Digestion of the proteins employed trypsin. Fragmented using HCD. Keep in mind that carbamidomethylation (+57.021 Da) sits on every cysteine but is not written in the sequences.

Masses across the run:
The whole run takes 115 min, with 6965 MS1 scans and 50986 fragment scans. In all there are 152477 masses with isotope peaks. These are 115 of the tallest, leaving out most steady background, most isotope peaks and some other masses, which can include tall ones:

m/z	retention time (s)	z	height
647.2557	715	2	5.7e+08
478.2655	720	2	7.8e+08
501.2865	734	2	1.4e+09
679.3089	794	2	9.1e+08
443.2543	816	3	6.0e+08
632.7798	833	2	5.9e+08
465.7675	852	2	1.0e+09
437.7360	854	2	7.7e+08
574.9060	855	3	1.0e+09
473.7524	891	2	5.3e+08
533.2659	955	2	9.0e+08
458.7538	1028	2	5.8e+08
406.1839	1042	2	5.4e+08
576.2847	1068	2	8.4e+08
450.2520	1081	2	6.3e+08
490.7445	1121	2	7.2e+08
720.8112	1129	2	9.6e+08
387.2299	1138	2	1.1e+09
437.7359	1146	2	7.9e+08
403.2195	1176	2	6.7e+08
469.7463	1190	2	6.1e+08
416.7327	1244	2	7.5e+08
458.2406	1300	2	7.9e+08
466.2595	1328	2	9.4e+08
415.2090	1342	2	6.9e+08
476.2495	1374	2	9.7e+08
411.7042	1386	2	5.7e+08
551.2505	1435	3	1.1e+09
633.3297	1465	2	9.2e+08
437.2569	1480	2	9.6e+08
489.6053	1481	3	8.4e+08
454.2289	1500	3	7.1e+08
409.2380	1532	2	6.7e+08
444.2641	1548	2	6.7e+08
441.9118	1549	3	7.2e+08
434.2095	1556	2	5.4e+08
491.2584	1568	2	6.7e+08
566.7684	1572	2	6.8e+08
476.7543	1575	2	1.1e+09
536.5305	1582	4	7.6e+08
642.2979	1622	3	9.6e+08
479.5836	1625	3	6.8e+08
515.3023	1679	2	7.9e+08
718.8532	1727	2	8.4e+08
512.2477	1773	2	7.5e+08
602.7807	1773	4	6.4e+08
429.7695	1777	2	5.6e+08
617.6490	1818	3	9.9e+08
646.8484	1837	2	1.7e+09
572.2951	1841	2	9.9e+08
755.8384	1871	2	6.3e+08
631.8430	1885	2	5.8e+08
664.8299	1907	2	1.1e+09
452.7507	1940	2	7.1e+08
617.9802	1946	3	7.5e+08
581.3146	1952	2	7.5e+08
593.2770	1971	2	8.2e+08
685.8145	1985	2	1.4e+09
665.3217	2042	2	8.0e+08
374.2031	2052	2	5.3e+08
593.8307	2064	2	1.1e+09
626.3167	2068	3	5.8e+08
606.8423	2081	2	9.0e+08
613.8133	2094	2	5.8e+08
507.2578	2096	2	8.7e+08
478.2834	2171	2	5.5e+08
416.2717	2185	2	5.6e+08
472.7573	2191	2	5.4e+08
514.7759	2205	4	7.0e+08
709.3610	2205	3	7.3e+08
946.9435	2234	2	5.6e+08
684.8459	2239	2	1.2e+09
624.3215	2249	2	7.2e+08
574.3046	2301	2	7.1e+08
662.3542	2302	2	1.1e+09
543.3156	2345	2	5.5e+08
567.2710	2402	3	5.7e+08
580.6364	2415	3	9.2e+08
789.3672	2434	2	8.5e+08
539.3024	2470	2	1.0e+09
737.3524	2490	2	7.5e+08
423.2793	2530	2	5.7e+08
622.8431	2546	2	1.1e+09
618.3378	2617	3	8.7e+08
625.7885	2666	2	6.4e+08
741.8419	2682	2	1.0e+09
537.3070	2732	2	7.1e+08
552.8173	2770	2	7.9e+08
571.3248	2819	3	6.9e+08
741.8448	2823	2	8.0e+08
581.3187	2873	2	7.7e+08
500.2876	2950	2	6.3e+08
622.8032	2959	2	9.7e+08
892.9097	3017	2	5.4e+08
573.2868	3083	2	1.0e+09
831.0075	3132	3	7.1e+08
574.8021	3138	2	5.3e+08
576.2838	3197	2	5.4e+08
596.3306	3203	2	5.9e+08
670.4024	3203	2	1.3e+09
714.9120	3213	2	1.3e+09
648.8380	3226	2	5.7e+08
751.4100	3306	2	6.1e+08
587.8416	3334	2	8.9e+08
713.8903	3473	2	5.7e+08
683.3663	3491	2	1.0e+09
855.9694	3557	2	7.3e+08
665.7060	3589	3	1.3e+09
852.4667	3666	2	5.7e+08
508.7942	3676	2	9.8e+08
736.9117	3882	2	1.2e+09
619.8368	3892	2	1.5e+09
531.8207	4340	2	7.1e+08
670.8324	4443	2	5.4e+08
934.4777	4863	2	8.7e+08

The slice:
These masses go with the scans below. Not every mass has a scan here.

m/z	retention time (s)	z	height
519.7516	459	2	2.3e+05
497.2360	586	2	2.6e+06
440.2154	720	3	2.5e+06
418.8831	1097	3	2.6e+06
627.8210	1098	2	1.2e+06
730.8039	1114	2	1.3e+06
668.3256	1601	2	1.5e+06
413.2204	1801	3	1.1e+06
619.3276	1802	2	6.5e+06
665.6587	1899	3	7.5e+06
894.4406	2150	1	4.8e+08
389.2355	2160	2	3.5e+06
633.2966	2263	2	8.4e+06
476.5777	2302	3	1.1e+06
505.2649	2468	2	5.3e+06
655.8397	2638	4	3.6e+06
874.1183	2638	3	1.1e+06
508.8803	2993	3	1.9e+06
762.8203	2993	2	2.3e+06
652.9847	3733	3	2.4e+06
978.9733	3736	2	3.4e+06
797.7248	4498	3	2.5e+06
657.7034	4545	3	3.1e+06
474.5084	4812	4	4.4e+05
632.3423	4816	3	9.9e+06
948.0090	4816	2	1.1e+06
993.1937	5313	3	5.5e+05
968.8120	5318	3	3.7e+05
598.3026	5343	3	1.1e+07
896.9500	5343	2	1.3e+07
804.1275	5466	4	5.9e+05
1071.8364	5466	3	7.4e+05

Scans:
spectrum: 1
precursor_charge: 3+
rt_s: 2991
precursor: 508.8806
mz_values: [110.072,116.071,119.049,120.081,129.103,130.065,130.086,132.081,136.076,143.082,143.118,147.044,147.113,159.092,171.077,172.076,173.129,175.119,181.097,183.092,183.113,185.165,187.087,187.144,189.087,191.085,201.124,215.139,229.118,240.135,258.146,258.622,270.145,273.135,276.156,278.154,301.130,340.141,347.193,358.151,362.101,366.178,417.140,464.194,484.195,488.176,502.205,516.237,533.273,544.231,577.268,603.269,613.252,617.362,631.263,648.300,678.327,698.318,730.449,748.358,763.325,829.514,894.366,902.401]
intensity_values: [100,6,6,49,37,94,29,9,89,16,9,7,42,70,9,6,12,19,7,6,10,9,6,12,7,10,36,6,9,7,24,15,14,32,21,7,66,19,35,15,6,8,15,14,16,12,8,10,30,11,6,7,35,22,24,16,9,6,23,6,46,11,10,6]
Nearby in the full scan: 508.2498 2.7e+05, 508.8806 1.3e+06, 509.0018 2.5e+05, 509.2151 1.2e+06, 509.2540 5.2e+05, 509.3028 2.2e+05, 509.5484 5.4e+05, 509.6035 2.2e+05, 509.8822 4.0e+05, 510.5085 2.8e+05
Rank 1: HYGWSMDDWAEK, very high
Explained peaks: y1 (147.113); y2 (276.156); y3 (347.193); y4 (533.273); y5 (648.300); y6 (763.325); y7 (894.366); b2 (301.130); b3 (358.151); b4 (544.231); b5 (631.263); y1-H2O (129.103); y1-NH3 (130.086); y2-H2O (258.146); b3-H2O (340.141); b5-H2O (613.252); a2 (273.135); a4 (516.237); a5 (603.269); int MDD (362.101); int DDW (417.140); int DDWA (488.176); H immonium (110.072); Y immonium (136.076); W immonium (159.092)

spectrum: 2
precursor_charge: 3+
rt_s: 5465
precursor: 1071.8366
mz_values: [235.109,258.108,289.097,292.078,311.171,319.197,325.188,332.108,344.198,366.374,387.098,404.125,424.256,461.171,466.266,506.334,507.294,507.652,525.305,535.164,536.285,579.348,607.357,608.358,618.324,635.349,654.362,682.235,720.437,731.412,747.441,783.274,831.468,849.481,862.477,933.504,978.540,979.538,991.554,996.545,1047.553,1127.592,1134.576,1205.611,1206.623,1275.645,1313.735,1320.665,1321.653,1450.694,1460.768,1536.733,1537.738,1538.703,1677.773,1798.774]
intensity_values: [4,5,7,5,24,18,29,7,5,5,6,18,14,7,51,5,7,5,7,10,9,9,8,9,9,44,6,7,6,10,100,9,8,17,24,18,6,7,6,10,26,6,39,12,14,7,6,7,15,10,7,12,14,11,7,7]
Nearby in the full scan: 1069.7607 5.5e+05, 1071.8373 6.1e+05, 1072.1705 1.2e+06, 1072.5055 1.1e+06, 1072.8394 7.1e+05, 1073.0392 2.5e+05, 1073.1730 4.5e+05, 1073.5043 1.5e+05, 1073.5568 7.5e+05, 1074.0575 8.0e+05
Rank 1: PNLPNVLTFMCQDFSEDASNADPAIFTAK, very high
Explained peaks: y3 (319.197); y4 (466.266); y5 (579.348); y7 (747.441); y8 (862.477); y9 (933.504); y10 (1047.553); y11 (1134.576); y12 (1205.611); y13 (1320.665); y15 (1536.733); b3 (325.188); b5 (536.285); b6 (635.349); b8 (849.481); b9 (996.545); b10 (1127.592); b14 (1677.773); b6-NH3 (618.324); b7-NH3 (731.412); b8-H2O (831.468); b9-H2O (978.540); b9-NH3 (979.538); a6 (607.357); int FS (235.109); int CQ (289.097); int MC (292.078); int PNV (311.171); int SED (332.108); int CQD (404.125); int LPNV (424.256); int PNVLT (525.305); int MCQD (535.164); y12 13C (1206.623); y15 13C (1537.738)

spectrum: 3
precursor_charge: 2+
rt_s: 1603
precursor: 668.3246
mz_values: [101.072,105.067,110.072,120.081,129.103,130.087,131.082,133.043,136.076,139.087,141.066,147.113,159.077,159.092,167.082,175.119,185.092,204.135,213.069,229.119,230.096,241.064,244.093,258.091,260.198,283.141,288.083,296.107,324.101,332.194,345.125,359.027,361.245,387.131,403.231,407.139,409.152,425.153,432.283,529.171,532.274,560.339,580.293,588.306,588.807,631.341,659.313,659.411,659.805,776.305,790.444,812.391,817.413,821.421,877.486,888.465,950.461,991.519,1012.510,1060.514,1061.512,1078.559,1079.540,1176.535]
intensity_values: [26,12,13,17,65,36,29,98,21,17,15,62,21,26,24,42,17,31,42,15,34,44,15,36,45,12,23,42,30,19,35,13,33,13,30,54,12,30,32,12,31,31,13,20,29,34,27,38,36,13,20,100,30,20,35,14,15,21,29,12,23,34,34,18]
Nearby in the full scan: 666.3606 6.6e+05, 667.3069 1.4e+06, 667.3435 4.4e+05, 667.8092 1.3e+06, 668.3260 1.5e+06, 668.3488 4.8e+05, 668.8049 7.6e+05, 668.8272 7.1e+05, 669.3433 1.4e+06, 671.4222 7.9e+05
Rank 1: CPSNSMVQATLK, very high
Explained peaks: y1 (147.113); y2 (260.198); y3 (361.245); y4 (432.283); y5 (560.339); y6 (659.411); y7 (790.444); y8 (877.486); y9 (991.519); y10 (1078.559); y11++ (588.306); b2 (258.091); b3 (345.125); b7 (776.305); y1-H2O (129.103); y1-NH3 (130.087); b5-NH3 (529.171); a1 (133.043); a2 (230.096); precursor-H2O++ (659.313); precursor-NH3++ (659.805); Q immonium (101.072)

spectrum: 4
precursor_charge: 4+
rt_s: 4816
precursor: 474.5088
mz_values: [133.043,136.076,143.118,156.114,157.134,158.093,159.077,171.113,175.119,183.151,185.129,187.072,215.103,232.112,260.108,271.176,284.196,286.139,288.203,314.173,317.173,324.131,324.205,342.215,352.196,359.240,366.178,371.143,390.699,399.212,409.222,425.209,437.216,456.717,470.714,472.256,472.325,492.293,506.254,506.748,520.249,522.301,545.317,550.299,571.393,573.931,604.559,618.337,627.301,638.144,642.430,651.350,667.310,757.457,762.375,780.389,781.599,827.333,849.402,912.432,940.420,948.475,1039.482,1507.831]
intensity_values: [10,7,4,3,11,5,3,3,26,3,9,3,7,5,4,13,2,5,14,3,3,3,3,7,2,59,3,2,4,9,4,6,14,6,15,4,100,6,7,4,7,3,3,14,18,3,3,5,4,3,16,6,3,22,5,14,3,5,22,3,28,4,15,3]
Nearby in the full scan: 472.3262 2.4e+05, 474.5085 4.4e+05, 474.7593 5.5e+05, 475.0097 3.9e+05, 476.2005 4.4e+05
Rank 1: LADHITECVVDAVLAIR, very high
Explained peaks: y1 (175.119); y2 (288.203); y3 (359.240); y4 (472.325); y5 (571.393); y6 (642.430); y7 (757.457); b2 (185.129); b4 (437.216); b5 (550.299); b6 (651.350); b7 (780.389); b7++ (390.699); b8 (940.420); b8++ (470.714); b9 (1039.482); b9++ (520.249); b11++ (627.301); y1-NH3 (158.093); y2-NH3 (271.176); y3-NH3 (342.215); b6-H2O++ (317.173); b7-H2O (762.375); a2 (157.134); a4 (409.222); a5 (522.301); a8 (912.432); int AV-CO (143.118); int AD-CO (159.077); int AV (171.113); int AD (187.072); int VD (215.103); int CV-CO (232.112); int CV (260.108); int AVL (284.196); int VDA (286.139); int VVD (314.173); int ADH (324.131); int HIT (352.196); int DHI (366.178); C(cam) immonium (133.043)

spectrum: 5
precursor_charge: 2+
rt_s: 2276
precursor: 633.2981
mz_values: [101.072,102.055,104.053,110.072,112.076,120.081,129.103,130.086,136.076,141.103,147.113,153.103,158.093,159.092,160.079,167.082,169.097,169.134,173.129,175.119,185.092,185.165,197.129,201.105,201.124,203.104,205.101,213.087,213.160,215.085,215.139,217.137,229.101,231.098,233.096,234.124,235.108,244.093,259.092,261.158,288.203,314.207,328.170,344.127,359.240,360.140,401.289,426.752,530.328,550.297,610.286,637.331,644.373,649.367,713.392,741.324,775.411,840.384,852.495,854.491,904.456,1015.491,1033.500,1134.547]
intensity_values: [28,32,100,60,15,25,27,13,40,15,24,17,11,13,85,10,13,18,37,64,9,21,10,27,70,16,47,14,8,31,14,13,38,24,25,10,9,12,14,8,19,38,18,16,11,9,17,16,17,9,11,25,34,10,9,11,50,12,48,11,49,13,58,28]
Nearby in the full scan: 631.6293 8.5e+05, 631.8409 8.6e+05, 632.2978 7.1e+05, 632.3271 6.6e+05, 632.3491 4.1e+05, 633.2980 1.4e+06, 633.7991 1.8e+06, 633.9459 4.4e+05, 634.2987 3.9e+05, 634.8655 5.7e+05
Rank 1: MTEEMNEIIR, very high
Explained peaks: y1 (175.119); y2 (288.203); y3 (401.289); y4 (530.328); y5 (644.373); y6 (775.411); y7 (904.456); y8 (1033.500); y9 (1134.547); b2 (233.096); y1-NH3 (158.093); y8-H2O (1015.491); b2-H2O (215.085); b3-H2O (344.127); a2 (205.101); int TEE (360.140); E immonium (102.055); M immonium (104.053)

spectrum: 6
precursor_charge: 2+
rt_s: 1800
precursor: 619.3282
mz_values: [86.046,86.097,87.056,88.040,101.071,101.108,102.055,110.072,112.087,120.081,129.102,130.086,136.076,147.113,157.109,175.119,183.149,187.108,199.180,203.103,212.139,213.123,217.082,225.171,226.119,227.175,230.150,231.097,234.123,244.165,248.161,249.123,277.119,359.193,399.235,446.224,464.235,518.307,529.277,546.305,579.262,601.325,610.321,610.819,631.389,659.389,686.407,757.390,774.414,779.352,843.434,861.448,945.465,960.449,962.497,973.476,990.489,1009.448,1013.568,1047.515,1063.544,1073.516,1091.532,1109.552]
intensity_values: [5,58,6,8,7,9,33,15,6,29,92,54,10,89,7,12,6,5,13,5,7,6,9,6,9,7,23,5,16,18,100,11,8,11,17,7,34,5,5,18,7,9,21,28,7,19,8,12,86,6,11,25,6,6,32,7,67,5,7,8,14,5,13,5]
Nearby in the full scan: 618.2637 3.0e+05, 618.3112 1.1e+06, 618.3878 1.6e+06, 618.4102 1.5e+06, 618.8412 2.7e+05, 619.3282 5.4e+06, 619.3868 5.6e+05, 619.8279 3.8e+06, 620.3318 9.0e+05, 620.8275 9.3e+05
Rank 1: RLEFIDSETK, very high
Explained peaks: y1 (147.113); y2 (248.161); y4 (464.235); y5 (579.262); b3 (399.235); b4 (546.305); b5 (659.389); b6 (774.414); b7 (861.448); b8 (990.489); b9 (1091.532); y1-H2O (129.102); y1-NH3 (130.086); y2-H2O (230.150); y3-H2O (359.193); y4-H2O (446.224); b4-NH3 (529.277); b6-NH3 (757.390); b7-H2O (843.434); a4 (518.307); a5 (631.389); a8 (962.497); a9 (1063.544); precursor-H2O++ (610.321); int ET-CO (203.103); int SE (217.082); int ET (231.097); int EF-CO (249.123); int EF (277.119); L/I immonium (86.097); D immonium (88.040); K immonium (101.108); E immonium (102.055); R-NH3 immonium (112.087); F immonium (120.081); precursor-H2O++ 13C (610.819)

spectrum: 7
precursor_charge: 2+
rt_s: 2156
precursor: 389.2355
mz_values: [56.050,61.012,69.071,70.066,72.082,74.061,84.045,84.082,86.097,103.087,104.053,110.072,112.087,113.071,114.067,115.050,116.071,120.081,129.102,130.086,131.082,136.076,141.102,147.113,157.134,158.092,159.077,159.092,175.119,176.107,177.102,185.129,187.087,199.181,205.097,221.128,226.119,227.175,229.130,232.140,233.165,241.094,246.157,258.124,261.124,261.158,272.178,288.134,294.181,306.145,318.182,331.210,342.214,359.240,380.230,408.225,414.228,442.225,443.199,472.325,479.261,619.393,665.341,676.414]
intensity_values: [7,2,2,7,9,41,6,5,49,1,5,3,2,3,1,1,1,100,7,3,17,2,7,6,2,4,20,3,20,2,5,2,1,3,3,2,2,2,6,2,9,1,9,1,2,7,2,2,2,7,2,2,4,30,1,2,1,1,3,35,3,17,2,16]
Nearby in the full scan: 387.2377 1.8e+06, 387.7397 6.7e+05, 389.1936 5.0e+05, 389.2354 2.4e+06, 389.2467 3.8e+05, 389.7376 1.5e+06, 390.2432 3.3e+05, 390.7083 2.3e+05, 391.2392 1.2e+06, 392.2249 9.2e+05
Rank 1: TGFLLAR, very high
Explained peaks: y1 (175.119); y2 (246.157); y3 (359.240); y4 (472.325); y5 (619.393); y6 (676.414); b2 (159.077); b3 (306.145); y1-NH3 (158.092); y2-NH3 (229.130); y3-NH3 (342.214); b3-H2O (288.134); a1 (74.061); a2 (131.082); precursor-H2O++ (380.230); int LA-CO (157.134); int GF-CO (177.102); int LA (185.129); int LL-CO (199.181); int GF (205.097); int LL (227.175); int FL-CO (233.165); int FL (261.158); int GFL (318.182); L/I immonium (86.097); R-NH3 immonium (112.087); F immonium (120.081)

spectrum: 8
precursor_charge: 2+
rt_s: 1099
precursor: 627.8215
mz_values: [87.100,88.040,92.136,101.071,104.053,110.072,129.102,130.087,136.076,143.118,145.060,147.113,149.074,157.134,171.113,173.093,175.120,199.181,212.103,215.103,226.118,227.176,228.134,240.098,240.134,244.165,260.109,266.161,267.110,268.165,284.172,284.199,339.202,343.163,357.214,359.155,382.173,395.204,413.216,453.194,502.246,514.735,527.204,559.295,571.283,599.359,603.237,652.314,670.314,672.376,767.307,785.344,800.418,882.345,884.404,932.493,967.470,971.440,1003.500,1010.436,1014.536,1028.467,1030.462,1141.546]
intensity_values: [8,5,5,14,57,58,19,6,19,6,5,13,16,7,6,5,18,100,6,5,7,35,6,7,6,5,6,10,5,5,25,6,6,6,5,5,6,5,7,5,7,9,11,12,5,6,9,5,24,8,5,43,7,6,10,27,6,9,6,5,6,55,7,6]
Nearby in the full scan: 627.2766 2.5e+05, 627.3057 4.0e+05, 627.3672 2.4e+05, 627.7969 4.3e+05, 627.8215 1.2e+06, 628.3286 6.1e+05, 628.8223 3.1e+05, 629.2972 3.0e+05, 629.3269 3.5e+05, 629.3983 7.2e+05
Rank 1: LLGSVDGAEEHK, very high
Explained peaks: y1 (147.113); y2 (284.172); y3 (413.216); y6 (670.314); y7 (785.344); y8 (884.404); y9 (971.440); y10 (1028.467); y10++ (514.735); y11 (1141.546); y11++ (571.283); b2 (227.176); b3 (284.199); y1-H2O (129.102); y1-NH3 (130.087); y2-H2O (266.161); y3-H2O (395.204); y6-H2O (652.314); a2 (199.181); int LG-CO (143.118); int GS (145.060); int LG (171.113); int VD (215.103); int EH (267.110); int VDGA (343.163); int LGSV (357.214); int GSVD (359.155); D immonium (88.040); H immonium (110.072)

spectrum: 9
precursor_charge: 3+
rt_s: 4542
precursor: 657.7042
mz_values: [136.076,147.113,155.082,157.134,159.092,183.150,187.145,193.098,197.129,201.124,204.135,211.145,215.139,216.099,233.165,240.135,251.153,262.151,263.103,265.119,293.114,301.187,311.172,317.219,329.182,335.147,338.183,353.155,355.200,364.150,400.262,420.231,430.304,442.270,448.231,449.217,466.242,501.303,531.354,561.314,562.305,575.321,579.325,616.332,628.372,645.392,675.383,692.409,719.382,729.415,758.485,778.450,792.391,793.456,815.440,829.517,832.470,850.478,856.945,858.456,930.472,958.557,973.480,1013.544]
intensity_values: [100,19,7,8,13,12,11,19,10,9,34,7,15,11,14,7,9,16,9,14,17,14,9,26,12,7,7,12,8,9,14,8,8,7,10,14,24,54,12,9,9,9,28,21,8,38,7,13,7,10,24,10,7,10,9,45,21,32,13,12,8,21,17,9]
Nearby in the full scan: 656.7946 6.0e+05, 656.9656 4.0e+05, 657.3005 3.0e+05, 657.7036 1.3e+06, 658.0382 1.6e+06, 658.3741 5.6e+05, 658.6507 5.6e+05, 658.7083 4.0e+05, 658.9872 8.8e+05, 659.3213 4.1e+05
Rank 1: QSHLILTGYEALNTLLGK, very high
Explained peaks: y1 (147.113); y2 (204.135); y3 (317.219); y4 (430.304); y5 (531.354); y6 (645.392); y7 (758.485); y8 (829.517); y9 (958.557); y10++ (561.314); b2 (216.099); b3 (353.155); b4 (466.242); b5 (579.325); b6 (692.409); b7 (793.456); b8 (850.478); b9 (1013.544); y6-NH3 (628.372); b3-H2O (335.147); b4-H2O (448.231); b4-NH3 (449.217); b5-NH3 (562.305); b6-NH3 (675.383); b8-H2O (832.470); int LT-CO (187.145); int LT-H2O (197.129); int LT (215.139); int HL (251.153); int LNT-H2O (311.172); int LNT (329.182); int SHL (338.183); int LNTL (442.270); Y immonium (136.076)
Looks chimeric with: YEATLEFFDEIDPASVK/3 at m/z 658.65, with b2 (293.114); b3 (364.150); y5 (501.303); y6 (616.332); y7 (729.415); y8 (858.456); y9 (973.480)

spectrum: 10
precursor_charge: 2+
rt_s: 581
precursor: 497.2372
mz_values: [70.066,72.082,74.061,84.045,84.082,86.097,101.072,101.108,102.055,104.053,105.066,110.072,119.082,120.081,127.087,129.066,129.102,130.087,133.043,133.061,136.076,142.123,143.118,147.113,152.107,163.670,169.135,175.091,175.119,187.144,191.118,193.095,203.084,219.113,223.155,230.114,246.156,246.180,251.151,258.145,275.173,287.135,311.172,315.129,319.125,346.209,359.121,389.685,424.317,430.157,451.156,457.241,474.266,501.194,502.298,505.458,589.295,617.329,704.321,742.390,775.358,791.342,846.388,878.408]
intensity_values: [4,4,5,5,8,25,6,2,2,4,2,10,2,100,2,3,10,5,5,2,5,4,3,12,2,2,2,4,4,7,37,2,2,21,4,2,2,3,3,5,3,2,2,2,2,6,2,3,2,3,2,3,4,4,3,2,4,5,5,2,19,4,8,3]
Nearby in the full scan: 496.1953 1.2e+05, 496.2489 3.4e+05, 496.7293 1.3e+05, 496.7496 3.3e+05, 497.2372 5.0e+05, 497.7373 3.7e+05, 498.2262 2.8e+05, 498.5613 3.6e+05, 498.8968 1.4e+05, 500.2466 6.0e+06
Rank 1: FAADDQAQK, very high
Explained peaks: y1 (147.113); y2 (275.173); y3 (346.209); y4 (474.266); y5 (589.295); y6 (704.321); y7 (775.358); y8 (846.388); b2 (219.113); y1-H2O (129.102); y1-NH3 (130.087); y2-NH3 (258.145); y4-NH3 (457.241); a2 (191.118); int DQA (315.129); int DDQ (359.121); int ADDQ (430.157); Q-NH3 immonium (84.045); K-NH3 immonium (84.082); Q immonium (101.072); K immonium (101.108); F immonium (120.081)

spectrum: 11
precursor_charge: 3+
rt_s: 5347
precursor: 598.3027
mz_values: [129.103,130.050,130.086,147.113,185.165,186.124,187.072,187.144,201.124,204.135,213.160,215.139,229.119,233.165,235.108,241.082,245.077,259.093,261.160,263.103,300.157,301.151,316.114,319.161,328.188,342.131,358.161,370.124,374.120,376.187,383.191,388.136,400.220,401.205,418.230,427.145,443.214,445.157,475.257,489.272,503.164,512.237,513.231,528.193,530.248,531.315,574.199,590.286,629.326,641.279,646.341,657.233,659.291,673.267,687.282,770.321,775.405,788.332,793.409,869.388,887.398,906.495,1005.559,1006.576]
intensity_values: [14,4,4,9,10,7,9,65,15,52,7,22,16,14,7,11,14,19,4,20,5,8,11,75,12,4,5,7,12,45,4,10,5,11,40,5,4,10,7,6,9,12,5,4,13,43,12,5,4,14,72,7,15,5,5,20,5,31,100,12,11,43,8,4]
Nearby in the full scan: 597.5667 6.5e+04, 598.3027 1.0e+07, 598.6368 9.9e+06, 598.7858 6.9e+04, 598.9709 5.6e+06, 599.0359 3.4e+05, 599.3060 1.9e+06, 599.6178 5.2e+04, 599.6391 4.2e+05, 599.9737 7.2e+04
Rank 1: TLADEEEVLFDLVDGK, very high
Explained peaks: y1 (147.113); y2 (204.135); y3 (319.161); y4 (418.230); y5 (531.315); y6 (646.341); y7 (793.409); y8 (906.495); y9 (1005.559); b2 (215.139); b4 (401.205); b5 (530.248); b6 (659.291); b7 (788.332); b8 (887.398); y1-H2O (129.103); y1-NH3 (130.086); y2-H2O (186.124); y3-H2O (301.151); y4-H2O (400.220); y7-H2O (775.405); b4-H2O (383.191); b5-H2O (512.237); b6-H2O (641.279); b7-H2O (770.321); b8-H2O (869.388); a2 (187.144); int VL-CO (185.165); int AD (187.072); int EV-CO (201.124); int VL (213.160); int EV (229.119); int LF-CO (233.165); int FD-CO (235.108); int EE-H2O (241.082); int DE (245.077); int EE (259.093); int LF (261.160); int FD (263.103); int LAD (300.157); int ADE (316.114); int DLV (328.188); int EEV (358.161); int EEE-H2O (370.124); int DEE (374.120); int LFD (376.187); int EEE (388.136); int DLVD (443.214); int ADEE (445.157); int VLFD (475.257); int EVLF (489.272); int DEEE (503.164)

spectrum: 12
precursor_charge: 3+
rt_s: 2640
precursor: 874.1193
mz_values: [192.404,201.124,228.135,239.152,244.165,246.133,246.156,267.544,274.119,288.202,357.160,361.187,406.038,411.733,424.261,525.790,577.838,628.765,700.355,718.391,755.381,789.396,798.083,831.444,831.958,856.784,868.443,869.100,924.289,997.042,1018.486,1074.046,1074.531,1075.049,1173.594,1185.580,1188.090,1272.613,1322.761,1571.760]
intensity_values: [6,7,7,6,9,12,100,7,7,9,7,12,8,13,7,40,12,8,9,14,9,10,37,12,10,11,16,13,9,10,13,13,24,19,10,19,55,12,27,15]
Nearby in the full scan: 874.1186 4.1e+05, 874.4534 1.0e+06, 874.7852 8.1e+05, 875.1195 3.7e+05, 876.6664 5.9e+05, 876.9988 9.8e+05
Rank 1: LDSLRPRPDNALSPEVQEEIDAR, high
Explained peaks: y2 (246.156); y3 (361.187); y10 (1185.580); y11 (1272.613); y21+++ (798.083); b9++ (525.790); b13++ (718.391); b15++ (831.444); b19++ (1074.046); b21++ (1188.090); a2 (201.124); precursor-NH3+++ (868.443); int VQ (228.135)

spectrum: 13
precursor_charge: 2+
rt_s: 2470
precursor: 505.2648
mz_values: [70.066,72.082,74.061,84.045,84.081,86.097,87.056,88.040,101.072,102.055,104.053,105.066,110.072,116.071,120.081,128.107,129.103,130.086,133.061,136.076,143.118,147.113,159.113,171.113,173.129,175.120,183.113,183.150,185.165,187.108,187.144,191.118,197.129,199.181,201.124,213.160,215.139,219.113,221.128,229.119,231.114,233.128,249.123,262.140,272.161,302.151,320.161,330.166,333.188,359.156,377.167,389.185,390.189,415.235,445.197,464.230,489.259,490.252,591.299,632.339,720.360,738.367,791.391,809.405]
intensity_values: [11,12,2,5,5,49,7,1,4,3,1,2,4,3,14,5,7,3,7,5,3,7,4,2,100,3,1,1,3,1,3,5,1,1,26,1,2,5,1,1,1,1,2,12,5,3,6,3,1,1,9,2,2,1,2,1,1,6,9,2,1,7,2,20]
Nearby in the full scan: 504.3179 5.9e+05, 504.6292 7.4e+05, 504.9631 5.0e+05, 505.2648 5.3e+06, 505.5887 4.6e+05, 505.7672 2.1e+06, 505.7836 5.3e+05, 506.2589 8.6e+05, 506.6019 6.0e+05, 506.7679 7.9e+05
Rank 1: SIAFTLDDK, very high
Explained peaks: y1 (147.113); y2 (262.140); y3 (377.167); y4 (490.252); y5 (591.299); y6 (738.367); y7 (809.405); b2 (201.124); b3 (272.161); y1-H2O (129.103); y1-NH3 (130.086); y3-H2O (359.156); y6-H2O (720.360); y7-H2O (791.391); b2-H2O (183.113); a2 (173.129); int TL-CO (187.144); int AF-CO (191.118); int TL-H2O (197.129); int TL (215.139); int AF (219.113); int FT-CO (221.128); int LD (229.119); int FT-H2O (231.114); int FT (249.123); int AFT-H2O (302.151); int AFT (320.161); int TLD (330.166); int TLDD (445.197); T immonium (74.061); K-NH3 immonium (84.081); L/I immonium (86.097); D immonium (88.040); F immonium (120.081)

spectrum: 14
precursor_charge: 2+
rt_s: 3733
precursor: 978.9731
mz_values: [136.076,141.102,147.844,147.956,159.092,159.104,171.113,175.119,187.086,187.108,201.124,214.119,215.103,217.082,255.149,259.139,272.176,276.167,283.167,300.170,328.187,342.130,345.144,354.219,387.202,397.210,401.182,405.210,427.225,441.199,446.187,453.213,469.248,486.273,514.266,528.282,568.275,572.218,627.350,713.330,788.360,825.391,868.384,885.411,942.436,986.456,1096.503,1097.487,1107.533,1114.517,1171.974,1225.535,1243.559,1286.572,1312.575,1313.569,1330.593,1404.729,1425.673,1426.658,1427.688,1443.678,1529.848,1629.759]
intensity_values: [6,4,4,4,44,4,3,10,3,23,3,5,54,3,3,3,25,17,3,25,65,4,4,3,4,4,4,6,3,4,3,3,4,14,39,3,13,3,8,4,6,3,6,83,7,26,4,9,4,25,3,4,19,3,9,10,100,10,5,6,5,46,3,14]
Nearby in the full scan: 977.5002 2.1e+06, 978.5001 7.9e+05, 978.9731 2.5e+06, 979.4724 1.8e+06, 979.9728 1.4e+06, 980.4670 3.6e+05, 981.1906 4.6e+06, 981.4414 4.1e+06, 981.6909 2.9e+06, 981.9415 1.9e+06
Rank 1: DVLWISEQTPGYYETR, very high
Explained peaks: y1 (175.119); y2 (276.167); y3 (405.210); y4 (568.275); y6 (788.360); y7 (885.411); y8 (986.456); y9 (1114.517); y10 (1243.559); y11 (1330.593); y12 (1443.678); y13 (1629.759); b2 (215.103); b3 (328.187); b4 (514.266); b5 (627.350); y2-NH3 (259.139); y3-H2O (387.202); y5-H2O (713.330); y7-NH3 (868.384); y9-H2O (1096.503); y9-NH3 (1097.487); y11-H2O (1312.575); y11-NH3 (1313.569); y12-H2O (1425.673); y12-NH3 (1426.658); a2 (187.108); a4 (486.273); int IS (201.124); int SE (217.082); int LW-CO (272.176); int LW (300.170); int SEQ (345.144); int SEQT (446.187); Y immonium (136.076); W immonium (159.092)

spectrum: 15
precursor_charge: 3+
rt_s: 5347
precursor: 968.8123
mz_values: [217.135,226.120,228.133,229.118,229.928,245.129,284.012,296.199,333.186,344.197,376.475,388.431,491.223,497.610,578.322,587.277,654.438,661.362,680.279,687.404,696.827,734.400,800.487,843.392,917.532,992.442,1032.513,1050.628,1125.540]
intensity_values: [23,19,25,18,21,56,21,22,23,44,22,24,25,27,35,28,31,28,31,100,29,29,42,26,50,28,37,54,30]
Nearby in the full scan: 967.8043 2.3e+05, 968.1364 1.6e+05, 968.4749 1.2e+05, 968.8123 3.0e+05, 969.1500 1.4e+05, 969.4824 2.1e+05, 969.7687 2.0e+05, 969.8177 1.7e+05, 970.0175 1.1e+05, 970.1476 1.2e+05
Rank 1: not identified

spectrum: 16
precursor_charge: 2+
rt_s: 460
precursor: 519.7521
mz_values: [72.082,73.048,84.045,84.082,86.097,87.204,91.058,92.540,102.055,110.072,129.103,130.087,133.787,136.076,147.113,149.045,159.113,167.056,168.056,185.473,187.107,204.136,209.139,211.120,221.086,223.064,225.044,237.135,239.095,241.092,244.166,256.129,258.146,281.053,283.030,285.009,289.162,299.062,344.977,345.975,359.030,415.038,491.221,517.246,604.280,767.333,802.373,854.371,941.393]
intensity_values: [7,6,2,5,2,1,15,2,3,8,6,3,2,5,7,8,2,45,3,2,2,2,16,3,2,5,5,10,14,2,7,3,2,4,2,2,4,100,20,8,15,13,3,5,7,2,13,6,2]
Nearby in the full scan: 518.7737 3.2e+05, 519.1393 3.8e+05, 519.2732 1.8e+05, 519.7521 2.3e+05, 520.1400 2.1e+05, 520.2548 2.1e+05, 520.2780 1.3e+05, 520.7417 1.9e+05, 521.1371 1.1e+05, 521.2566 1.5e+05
Rank 1: HVPVDSDNR, high
Explained peaks: y2 (289.162); y4 (491.221); y7 (802.373); b2 (237.135); a2 (209.139); V immonium (72.082); H immonium (110.072)

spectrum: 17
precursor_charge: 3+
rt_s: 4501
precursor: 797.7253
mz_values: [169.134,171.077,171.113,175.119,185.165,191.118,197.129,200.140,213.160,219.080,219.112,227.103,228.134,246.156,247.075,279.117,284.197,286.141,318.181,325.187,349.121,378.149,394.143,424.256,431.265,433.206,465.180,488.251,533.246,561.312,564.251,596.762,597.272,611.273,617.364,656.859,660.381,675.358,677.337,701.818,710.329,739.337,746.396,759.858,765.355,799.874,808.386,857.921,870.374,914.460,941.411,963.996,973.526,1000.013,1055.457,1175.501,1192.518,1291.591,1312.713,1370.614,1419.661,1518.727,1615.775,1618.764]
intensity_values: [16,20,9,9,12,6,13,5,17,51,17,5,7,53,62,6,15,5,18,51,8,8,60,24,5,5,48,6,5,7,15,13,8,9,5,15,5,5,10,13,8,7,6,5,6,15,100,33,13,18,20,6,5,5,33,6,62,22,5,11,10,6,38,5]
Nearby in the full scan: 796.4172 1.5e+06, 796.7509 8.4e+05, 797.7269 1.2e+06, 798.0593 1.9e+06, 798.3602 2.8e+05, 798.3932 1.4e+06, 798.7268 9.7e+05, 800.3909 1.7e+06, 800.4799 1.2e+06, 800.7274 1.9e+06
Rank 1: DMFAVLVPVQVHNAMQSYDAR, very high
Explained peaks: y1 (175.119); y2 (246.156); y5 (611.273); y6 (739.337); y7 (870.374); y8 (941.411); y9 (1055.457); y10 (1192.518); y10++ (596.762); y11 (1291.591); y12++ (710.329); y13 (1518.727); y13++ (759.858); y14 (1615.775); y14++ (808.386); y15++ (857.921); y16++ (914.460); y17++ (963.996); b2 (247.075); b3 (394.143); b4 (465.180); b5 (564.251); b6 (677.337); y10-NH3 (1175.501); y12-NH3++ (701.818); y14-NH3++ (799.874); a2 (219.080); int VP-CO (169.134); int AV (171.113); int VL-CO (185.165); int FA-CO (191.118); int VP (197.129); int VQ-CO (200.140); int VL (213.160); int FA (219.112); int VQ (228.134); int MF (279.117); int AVL (284.197); int FAV (318.181); int PVQ (325.187); int VPVQ (424.256); int FAVL (431.265); int PVQVH (561.312); int PVQVHN (675.358)

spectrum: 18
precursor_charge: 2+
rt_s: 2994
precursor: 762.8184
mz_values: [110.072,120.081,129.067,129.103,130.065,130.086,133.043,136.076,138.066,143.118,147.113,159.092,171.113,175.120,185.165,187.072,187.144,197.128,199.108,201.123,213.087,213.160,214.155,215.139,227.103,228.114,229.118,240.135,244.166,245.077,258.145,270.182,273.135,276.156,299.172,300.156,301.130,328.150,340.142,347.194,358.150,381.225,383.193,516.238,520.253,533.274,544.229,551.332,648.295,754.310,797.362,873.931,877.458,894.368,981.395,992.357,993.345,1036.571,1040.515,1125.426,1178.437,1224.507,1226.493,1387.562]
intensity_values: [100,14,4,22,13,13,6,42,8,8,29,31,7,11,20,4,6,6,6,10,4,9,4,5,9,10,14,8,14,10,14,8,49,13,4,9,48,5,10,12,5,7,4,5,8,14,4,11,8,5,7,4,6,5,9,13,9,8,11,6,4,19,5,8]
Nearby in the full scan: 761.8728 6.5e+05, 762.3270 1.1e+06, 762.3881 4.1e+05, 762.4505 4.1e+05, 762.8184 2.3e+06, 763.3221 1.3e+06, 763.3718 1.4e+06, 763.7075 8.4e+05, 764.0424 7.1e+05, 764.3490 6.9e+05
The same neutral mass as scan 1, in a different charge state and at about the same time. The peaks in common include that scan's b3, b4, y1, y2, y3, y4, y5 and y7.
Rank 1: HYGWSMDDWAEK, very high
Explained peaks: y1 (147.113); y2 (276.156); y3 (347.194); y4 (533.274); y5 (648.295); y7 (894.368); y8 (981.395); y10 (1224.507); y11 (1387.562); b2 (301.130); b3 (358.150); b4 (544.229); b8 (992.357); b9 (1178.437); y1-H2O (129.103); y1-NH3 (130.086); y2-H2O (258.145); y4-NH3 (516.238); b3-H2O (340.142); a2 (273.135); precursor-NH3++ (754.310); H immonium (110.072); Y immonium (136.076); W immonium (159.092)
Looks chimeric with: VIGIQEYDCAVYNPDGIHPK/3 at m/z 763.37, with b2 (213.160); y2 (244.166); b3 (270.182); y3 (381.225); y5 (551.332); y8 (877.458); y9 (1040.515)

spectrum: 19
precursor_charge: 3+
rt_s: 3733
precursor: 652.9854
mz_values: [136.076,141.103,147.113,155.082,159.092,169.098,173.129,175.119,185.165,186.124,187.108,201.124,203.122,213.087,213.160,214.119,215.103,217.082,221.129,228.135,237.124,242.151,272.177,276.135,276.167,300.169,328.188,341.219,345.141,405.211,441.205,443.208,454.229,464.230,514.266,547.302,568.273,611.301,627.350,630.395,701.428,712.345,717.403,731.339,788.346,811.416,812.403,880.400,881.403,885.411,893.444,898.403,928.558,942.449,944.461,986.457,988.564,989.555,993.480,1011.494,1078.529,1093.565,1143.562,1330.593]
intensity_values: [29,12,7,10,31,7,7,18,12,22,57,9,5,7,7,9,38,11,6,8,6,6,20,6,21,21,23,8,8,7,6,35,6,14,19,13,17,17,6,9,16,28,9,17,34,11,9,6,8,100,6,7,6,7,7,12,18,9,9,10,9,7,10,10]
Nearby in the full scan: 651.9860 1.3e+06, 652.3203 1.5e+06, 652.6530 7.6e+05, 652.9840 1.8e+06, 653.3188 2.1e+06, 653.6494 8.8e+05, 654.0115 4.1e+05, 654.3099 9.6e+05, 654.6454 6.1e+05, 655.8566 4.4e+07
The same neutral mass as scan 14, in a different charge state and at about the same time. Recurring here: scan 14's b5, y1, y2, y3, y4, y7, y8 and y11.
Rank 1: DVLWISEQTPGYYETR, very high
Explained peaks: y1 (175.119); y2 (276.167); y3 (405.211); y4 (568.273); y5 (731.339); y7 (885.411); y7++ (443.208); y8 (986.457); y11 (1330.593); b2 (215.103); b3 (328.188); b4 (514.266); b5 (627.350); a2 (187.108); int PG (155.082); int IS-CO (173.129); int VL-CO (185.165); int IS (201.124); int VL (213.160); int SE (217.082); int LW-CO (272.177); int LW (300.169); int SEQ (345.141); Y immonium (136.076); W immonium (159.092)
Looks chimeric with: AFATHPDASIMVTFASMR/3 at m/z 651.65, with y4 (464.230); y5 (611.301); y6 (712.345); y7 (811.416); b9 (898.403); y8 (942.449); b10 (1011.494)

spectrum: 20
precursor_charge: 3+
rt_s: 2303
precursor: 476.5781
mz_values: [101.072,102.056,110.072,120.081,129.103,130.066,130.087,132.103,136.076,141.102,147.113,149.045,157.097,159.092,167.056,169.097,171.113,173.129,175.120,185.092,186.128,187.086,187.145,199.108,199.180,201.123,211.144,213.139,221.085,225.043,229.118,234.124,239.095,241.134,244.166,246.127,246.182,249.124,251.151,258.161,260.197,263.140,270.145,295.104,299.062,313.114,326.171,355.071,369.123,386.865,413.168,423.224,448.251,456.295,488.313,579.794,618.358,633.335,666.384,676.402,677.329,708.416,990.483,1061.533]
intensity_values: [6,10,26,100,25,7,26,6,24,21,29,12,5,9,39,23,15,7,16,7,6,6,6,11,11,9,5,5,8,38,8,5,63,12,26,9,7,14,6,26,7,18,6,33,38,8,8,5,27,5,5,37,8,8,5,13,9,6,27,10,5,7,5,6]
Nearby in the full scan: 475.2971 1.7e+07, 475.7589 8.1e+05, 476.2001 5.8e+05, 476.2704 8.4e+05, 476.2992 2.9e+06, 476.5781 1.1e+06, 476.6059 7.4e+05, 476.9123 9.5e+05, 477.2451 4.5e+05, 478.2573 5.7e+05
Rank 1: APTPAEDLSHYVK, very high
Explained peaks: y1 (147.113); y2 (246.182); y5 (633.335); y8 (990.483); y9 (1061.533); y10++ (579.794); y10+++ (386.865); b2 (169.097); b3 (270.145); y1-H2O (129.103); y1-NH3 (130.087); a2 (141.102); E immonium (102.056); H immonium (110.072); Y immonium (136.076)

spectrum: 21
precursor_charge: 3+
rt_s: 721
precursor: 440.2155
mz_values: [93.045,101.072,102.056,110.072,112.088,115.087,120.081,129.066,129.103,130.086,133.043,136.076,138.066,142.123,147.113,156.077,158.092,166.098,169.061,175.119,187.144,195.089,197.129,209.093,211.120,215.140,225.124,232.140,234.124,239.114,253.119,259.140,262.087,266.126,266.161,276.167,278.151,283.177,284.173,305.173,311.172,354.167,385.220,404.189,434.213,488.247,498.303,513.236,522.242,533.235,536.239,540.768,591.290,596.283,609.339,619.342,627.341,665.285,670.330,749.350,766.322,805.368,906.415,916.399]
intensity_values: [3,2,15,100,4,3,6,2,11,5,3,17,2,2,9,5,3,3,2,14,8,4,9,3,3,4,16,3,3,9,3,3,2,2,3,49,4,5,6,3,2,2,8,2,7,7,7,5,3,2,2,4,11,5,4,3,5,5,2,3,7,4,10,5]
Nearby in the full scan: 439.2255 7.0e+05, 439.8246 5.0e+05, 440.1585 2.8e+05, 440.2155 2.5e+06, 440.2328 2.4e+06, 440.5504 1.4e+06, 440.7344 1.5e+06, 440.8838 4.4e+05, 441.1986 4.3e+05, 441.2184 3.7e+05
Rank 1: HTCYLRPDTR, very high
Explained peaks: y1 (175.119); y2 (276.167); y4 (488.247); y8++ (540.768); y9++ (591.290); b2 (239.114); b8++ (522.242); y1-NH3 (158.092); y2-NH3 (259.140); b8-H2O++ (513.236); a2 (211.120); precursor-H2O+++ (434.213); int TC (262.087); H immonium (110.072); R-NH3 immonium (112.088); C(cam) immonium (133.043); Y immonium (136.076)

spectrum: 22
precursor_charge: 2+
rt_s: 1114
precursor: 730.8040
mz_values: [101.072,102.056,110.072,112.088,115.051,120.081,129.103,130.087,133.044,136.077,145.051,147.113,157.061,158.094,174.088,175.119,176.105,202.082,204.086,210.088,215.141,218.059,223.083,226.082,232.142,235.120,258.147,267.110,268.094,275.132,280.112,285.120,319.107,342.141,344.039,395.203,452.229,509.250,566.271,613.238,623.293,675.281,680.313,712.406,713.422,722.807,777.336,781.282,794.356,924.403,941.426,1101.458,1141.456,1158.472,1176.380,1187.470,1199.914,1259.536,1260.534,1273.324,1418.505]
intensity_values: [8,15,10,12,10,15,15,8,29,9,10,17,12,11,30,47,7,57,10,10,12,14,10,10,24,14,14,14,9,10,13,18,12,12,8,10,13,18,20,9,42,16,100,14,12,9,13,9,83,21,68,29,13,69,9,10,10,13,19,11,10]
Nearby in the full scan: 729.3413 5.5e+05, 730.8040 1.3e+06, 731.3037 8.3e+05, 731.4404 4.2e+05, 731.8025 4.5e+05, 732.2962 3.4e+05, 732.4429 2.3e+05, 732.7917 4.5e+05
Rank 1: NSTGCFNGGGGGYGR, very high
Explained peaks: y1 (175.119); y2 (232.142); y3 (395.203); y4 (452.229); y5 (509.250); y6 (566.271); y7 (623.293); y8 (680.313); y9 (794.356); y10 (941.426); y11 (1101.458); y12 (1158.472); y13 (1259.536); b2 (202.082); b7 (781.282); y1-NH3 (158.094); y9-NH3 (777.336); y10-NH3 (924.403); y12-NH3 (1141.456); b3-H2O (285.120); b4-H2O (342.141); a2 (174.088); a3 (275.132); int GG (115.051); int GC (218.059); int TGC (319.107); R-NH3 immonium (112.088); F immonium (120.081); C(cam) immonium (133.044); Y immonium (136.077); y13 13C (1260.534)

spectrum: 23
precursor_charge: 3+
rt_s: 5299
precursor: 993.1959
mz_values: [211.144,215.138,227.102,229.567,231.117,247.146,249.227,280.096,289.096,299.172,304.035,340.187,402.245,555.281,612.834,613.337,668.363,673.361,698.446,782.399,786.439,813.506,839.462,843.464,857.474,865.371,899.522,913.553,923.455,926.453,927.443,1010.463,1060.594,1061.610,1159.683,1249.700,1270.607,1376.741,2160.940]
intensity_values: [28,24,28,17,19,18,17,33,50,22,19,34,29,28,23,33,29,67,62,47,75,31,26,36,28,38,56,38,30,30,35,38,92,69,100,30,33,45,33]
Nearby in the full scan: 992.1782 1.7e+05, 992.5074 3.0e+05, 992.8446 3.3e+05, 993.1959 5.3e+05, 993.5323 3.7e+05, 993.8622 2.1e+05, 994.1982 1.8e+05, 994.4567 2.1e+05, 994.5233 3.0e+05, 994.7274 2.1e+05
Rank 1: not identified

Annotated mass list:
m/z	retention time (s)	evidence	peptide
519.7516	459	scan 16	HVPVDSDNR
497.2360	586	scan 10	FAADDQAQK
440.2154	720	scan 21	HTCYLRPDTR
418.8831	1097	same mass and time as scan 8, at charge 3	LLGSVDGAEEHK
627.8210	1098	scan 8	LLGSVDGAEEHK
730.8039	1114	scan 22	NSTGCFNGGGGGYGR
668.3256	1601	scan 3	CPSNSMVQATLK
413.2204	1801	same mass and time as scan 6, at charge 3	RLEFIDSETK
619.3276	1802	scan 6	RLEFIDSETK
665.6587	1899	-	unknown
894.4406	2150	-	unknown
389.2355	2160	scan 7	TGFLLAR
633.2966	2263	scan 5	MTEEMNEIIR
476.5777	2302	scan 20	APTPAEDLSHYVK
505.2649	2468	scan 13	SIAFTLDDK
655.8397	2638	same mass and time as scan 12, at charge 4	LDSLRPRPDNALSPEVQEEIDAR
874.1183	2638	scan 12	LDSLRPRPDNALSPEVQEEIDAR
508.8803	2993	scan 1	HYGWSMDDWAEK
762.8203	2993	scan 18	HYGWSMDDWAEK
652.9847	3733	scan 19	DVLWISEQTPGYYETR
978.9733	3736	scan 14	DVLWISEQTPGYYETR
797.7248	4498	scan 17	DMFAVLVPVQVHNAMQSYDAR
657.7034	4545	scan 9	QSHLILTGYEALNTLLGK
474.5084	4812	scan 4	LADHITECVVDAVLAIR
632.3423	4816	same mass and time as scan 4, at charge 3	LADHITECVVDAVLAIR
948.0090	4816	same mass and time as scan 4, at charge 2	LADHITECVVDAVLAIR
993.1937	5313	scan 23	unknown
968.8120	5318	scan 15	unknown
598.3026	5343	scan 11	TLADEEEVLFDLVDGK
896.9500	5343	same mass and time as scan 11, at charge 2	TLADEEEVLFDLVDGK
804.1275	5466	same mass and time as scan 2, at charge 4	PNLPNVLTFMCQDFSEDASNADPAIFTAK
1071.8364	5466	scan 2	PNLPNVLTFMCQDFSEDASNADPAIFTAK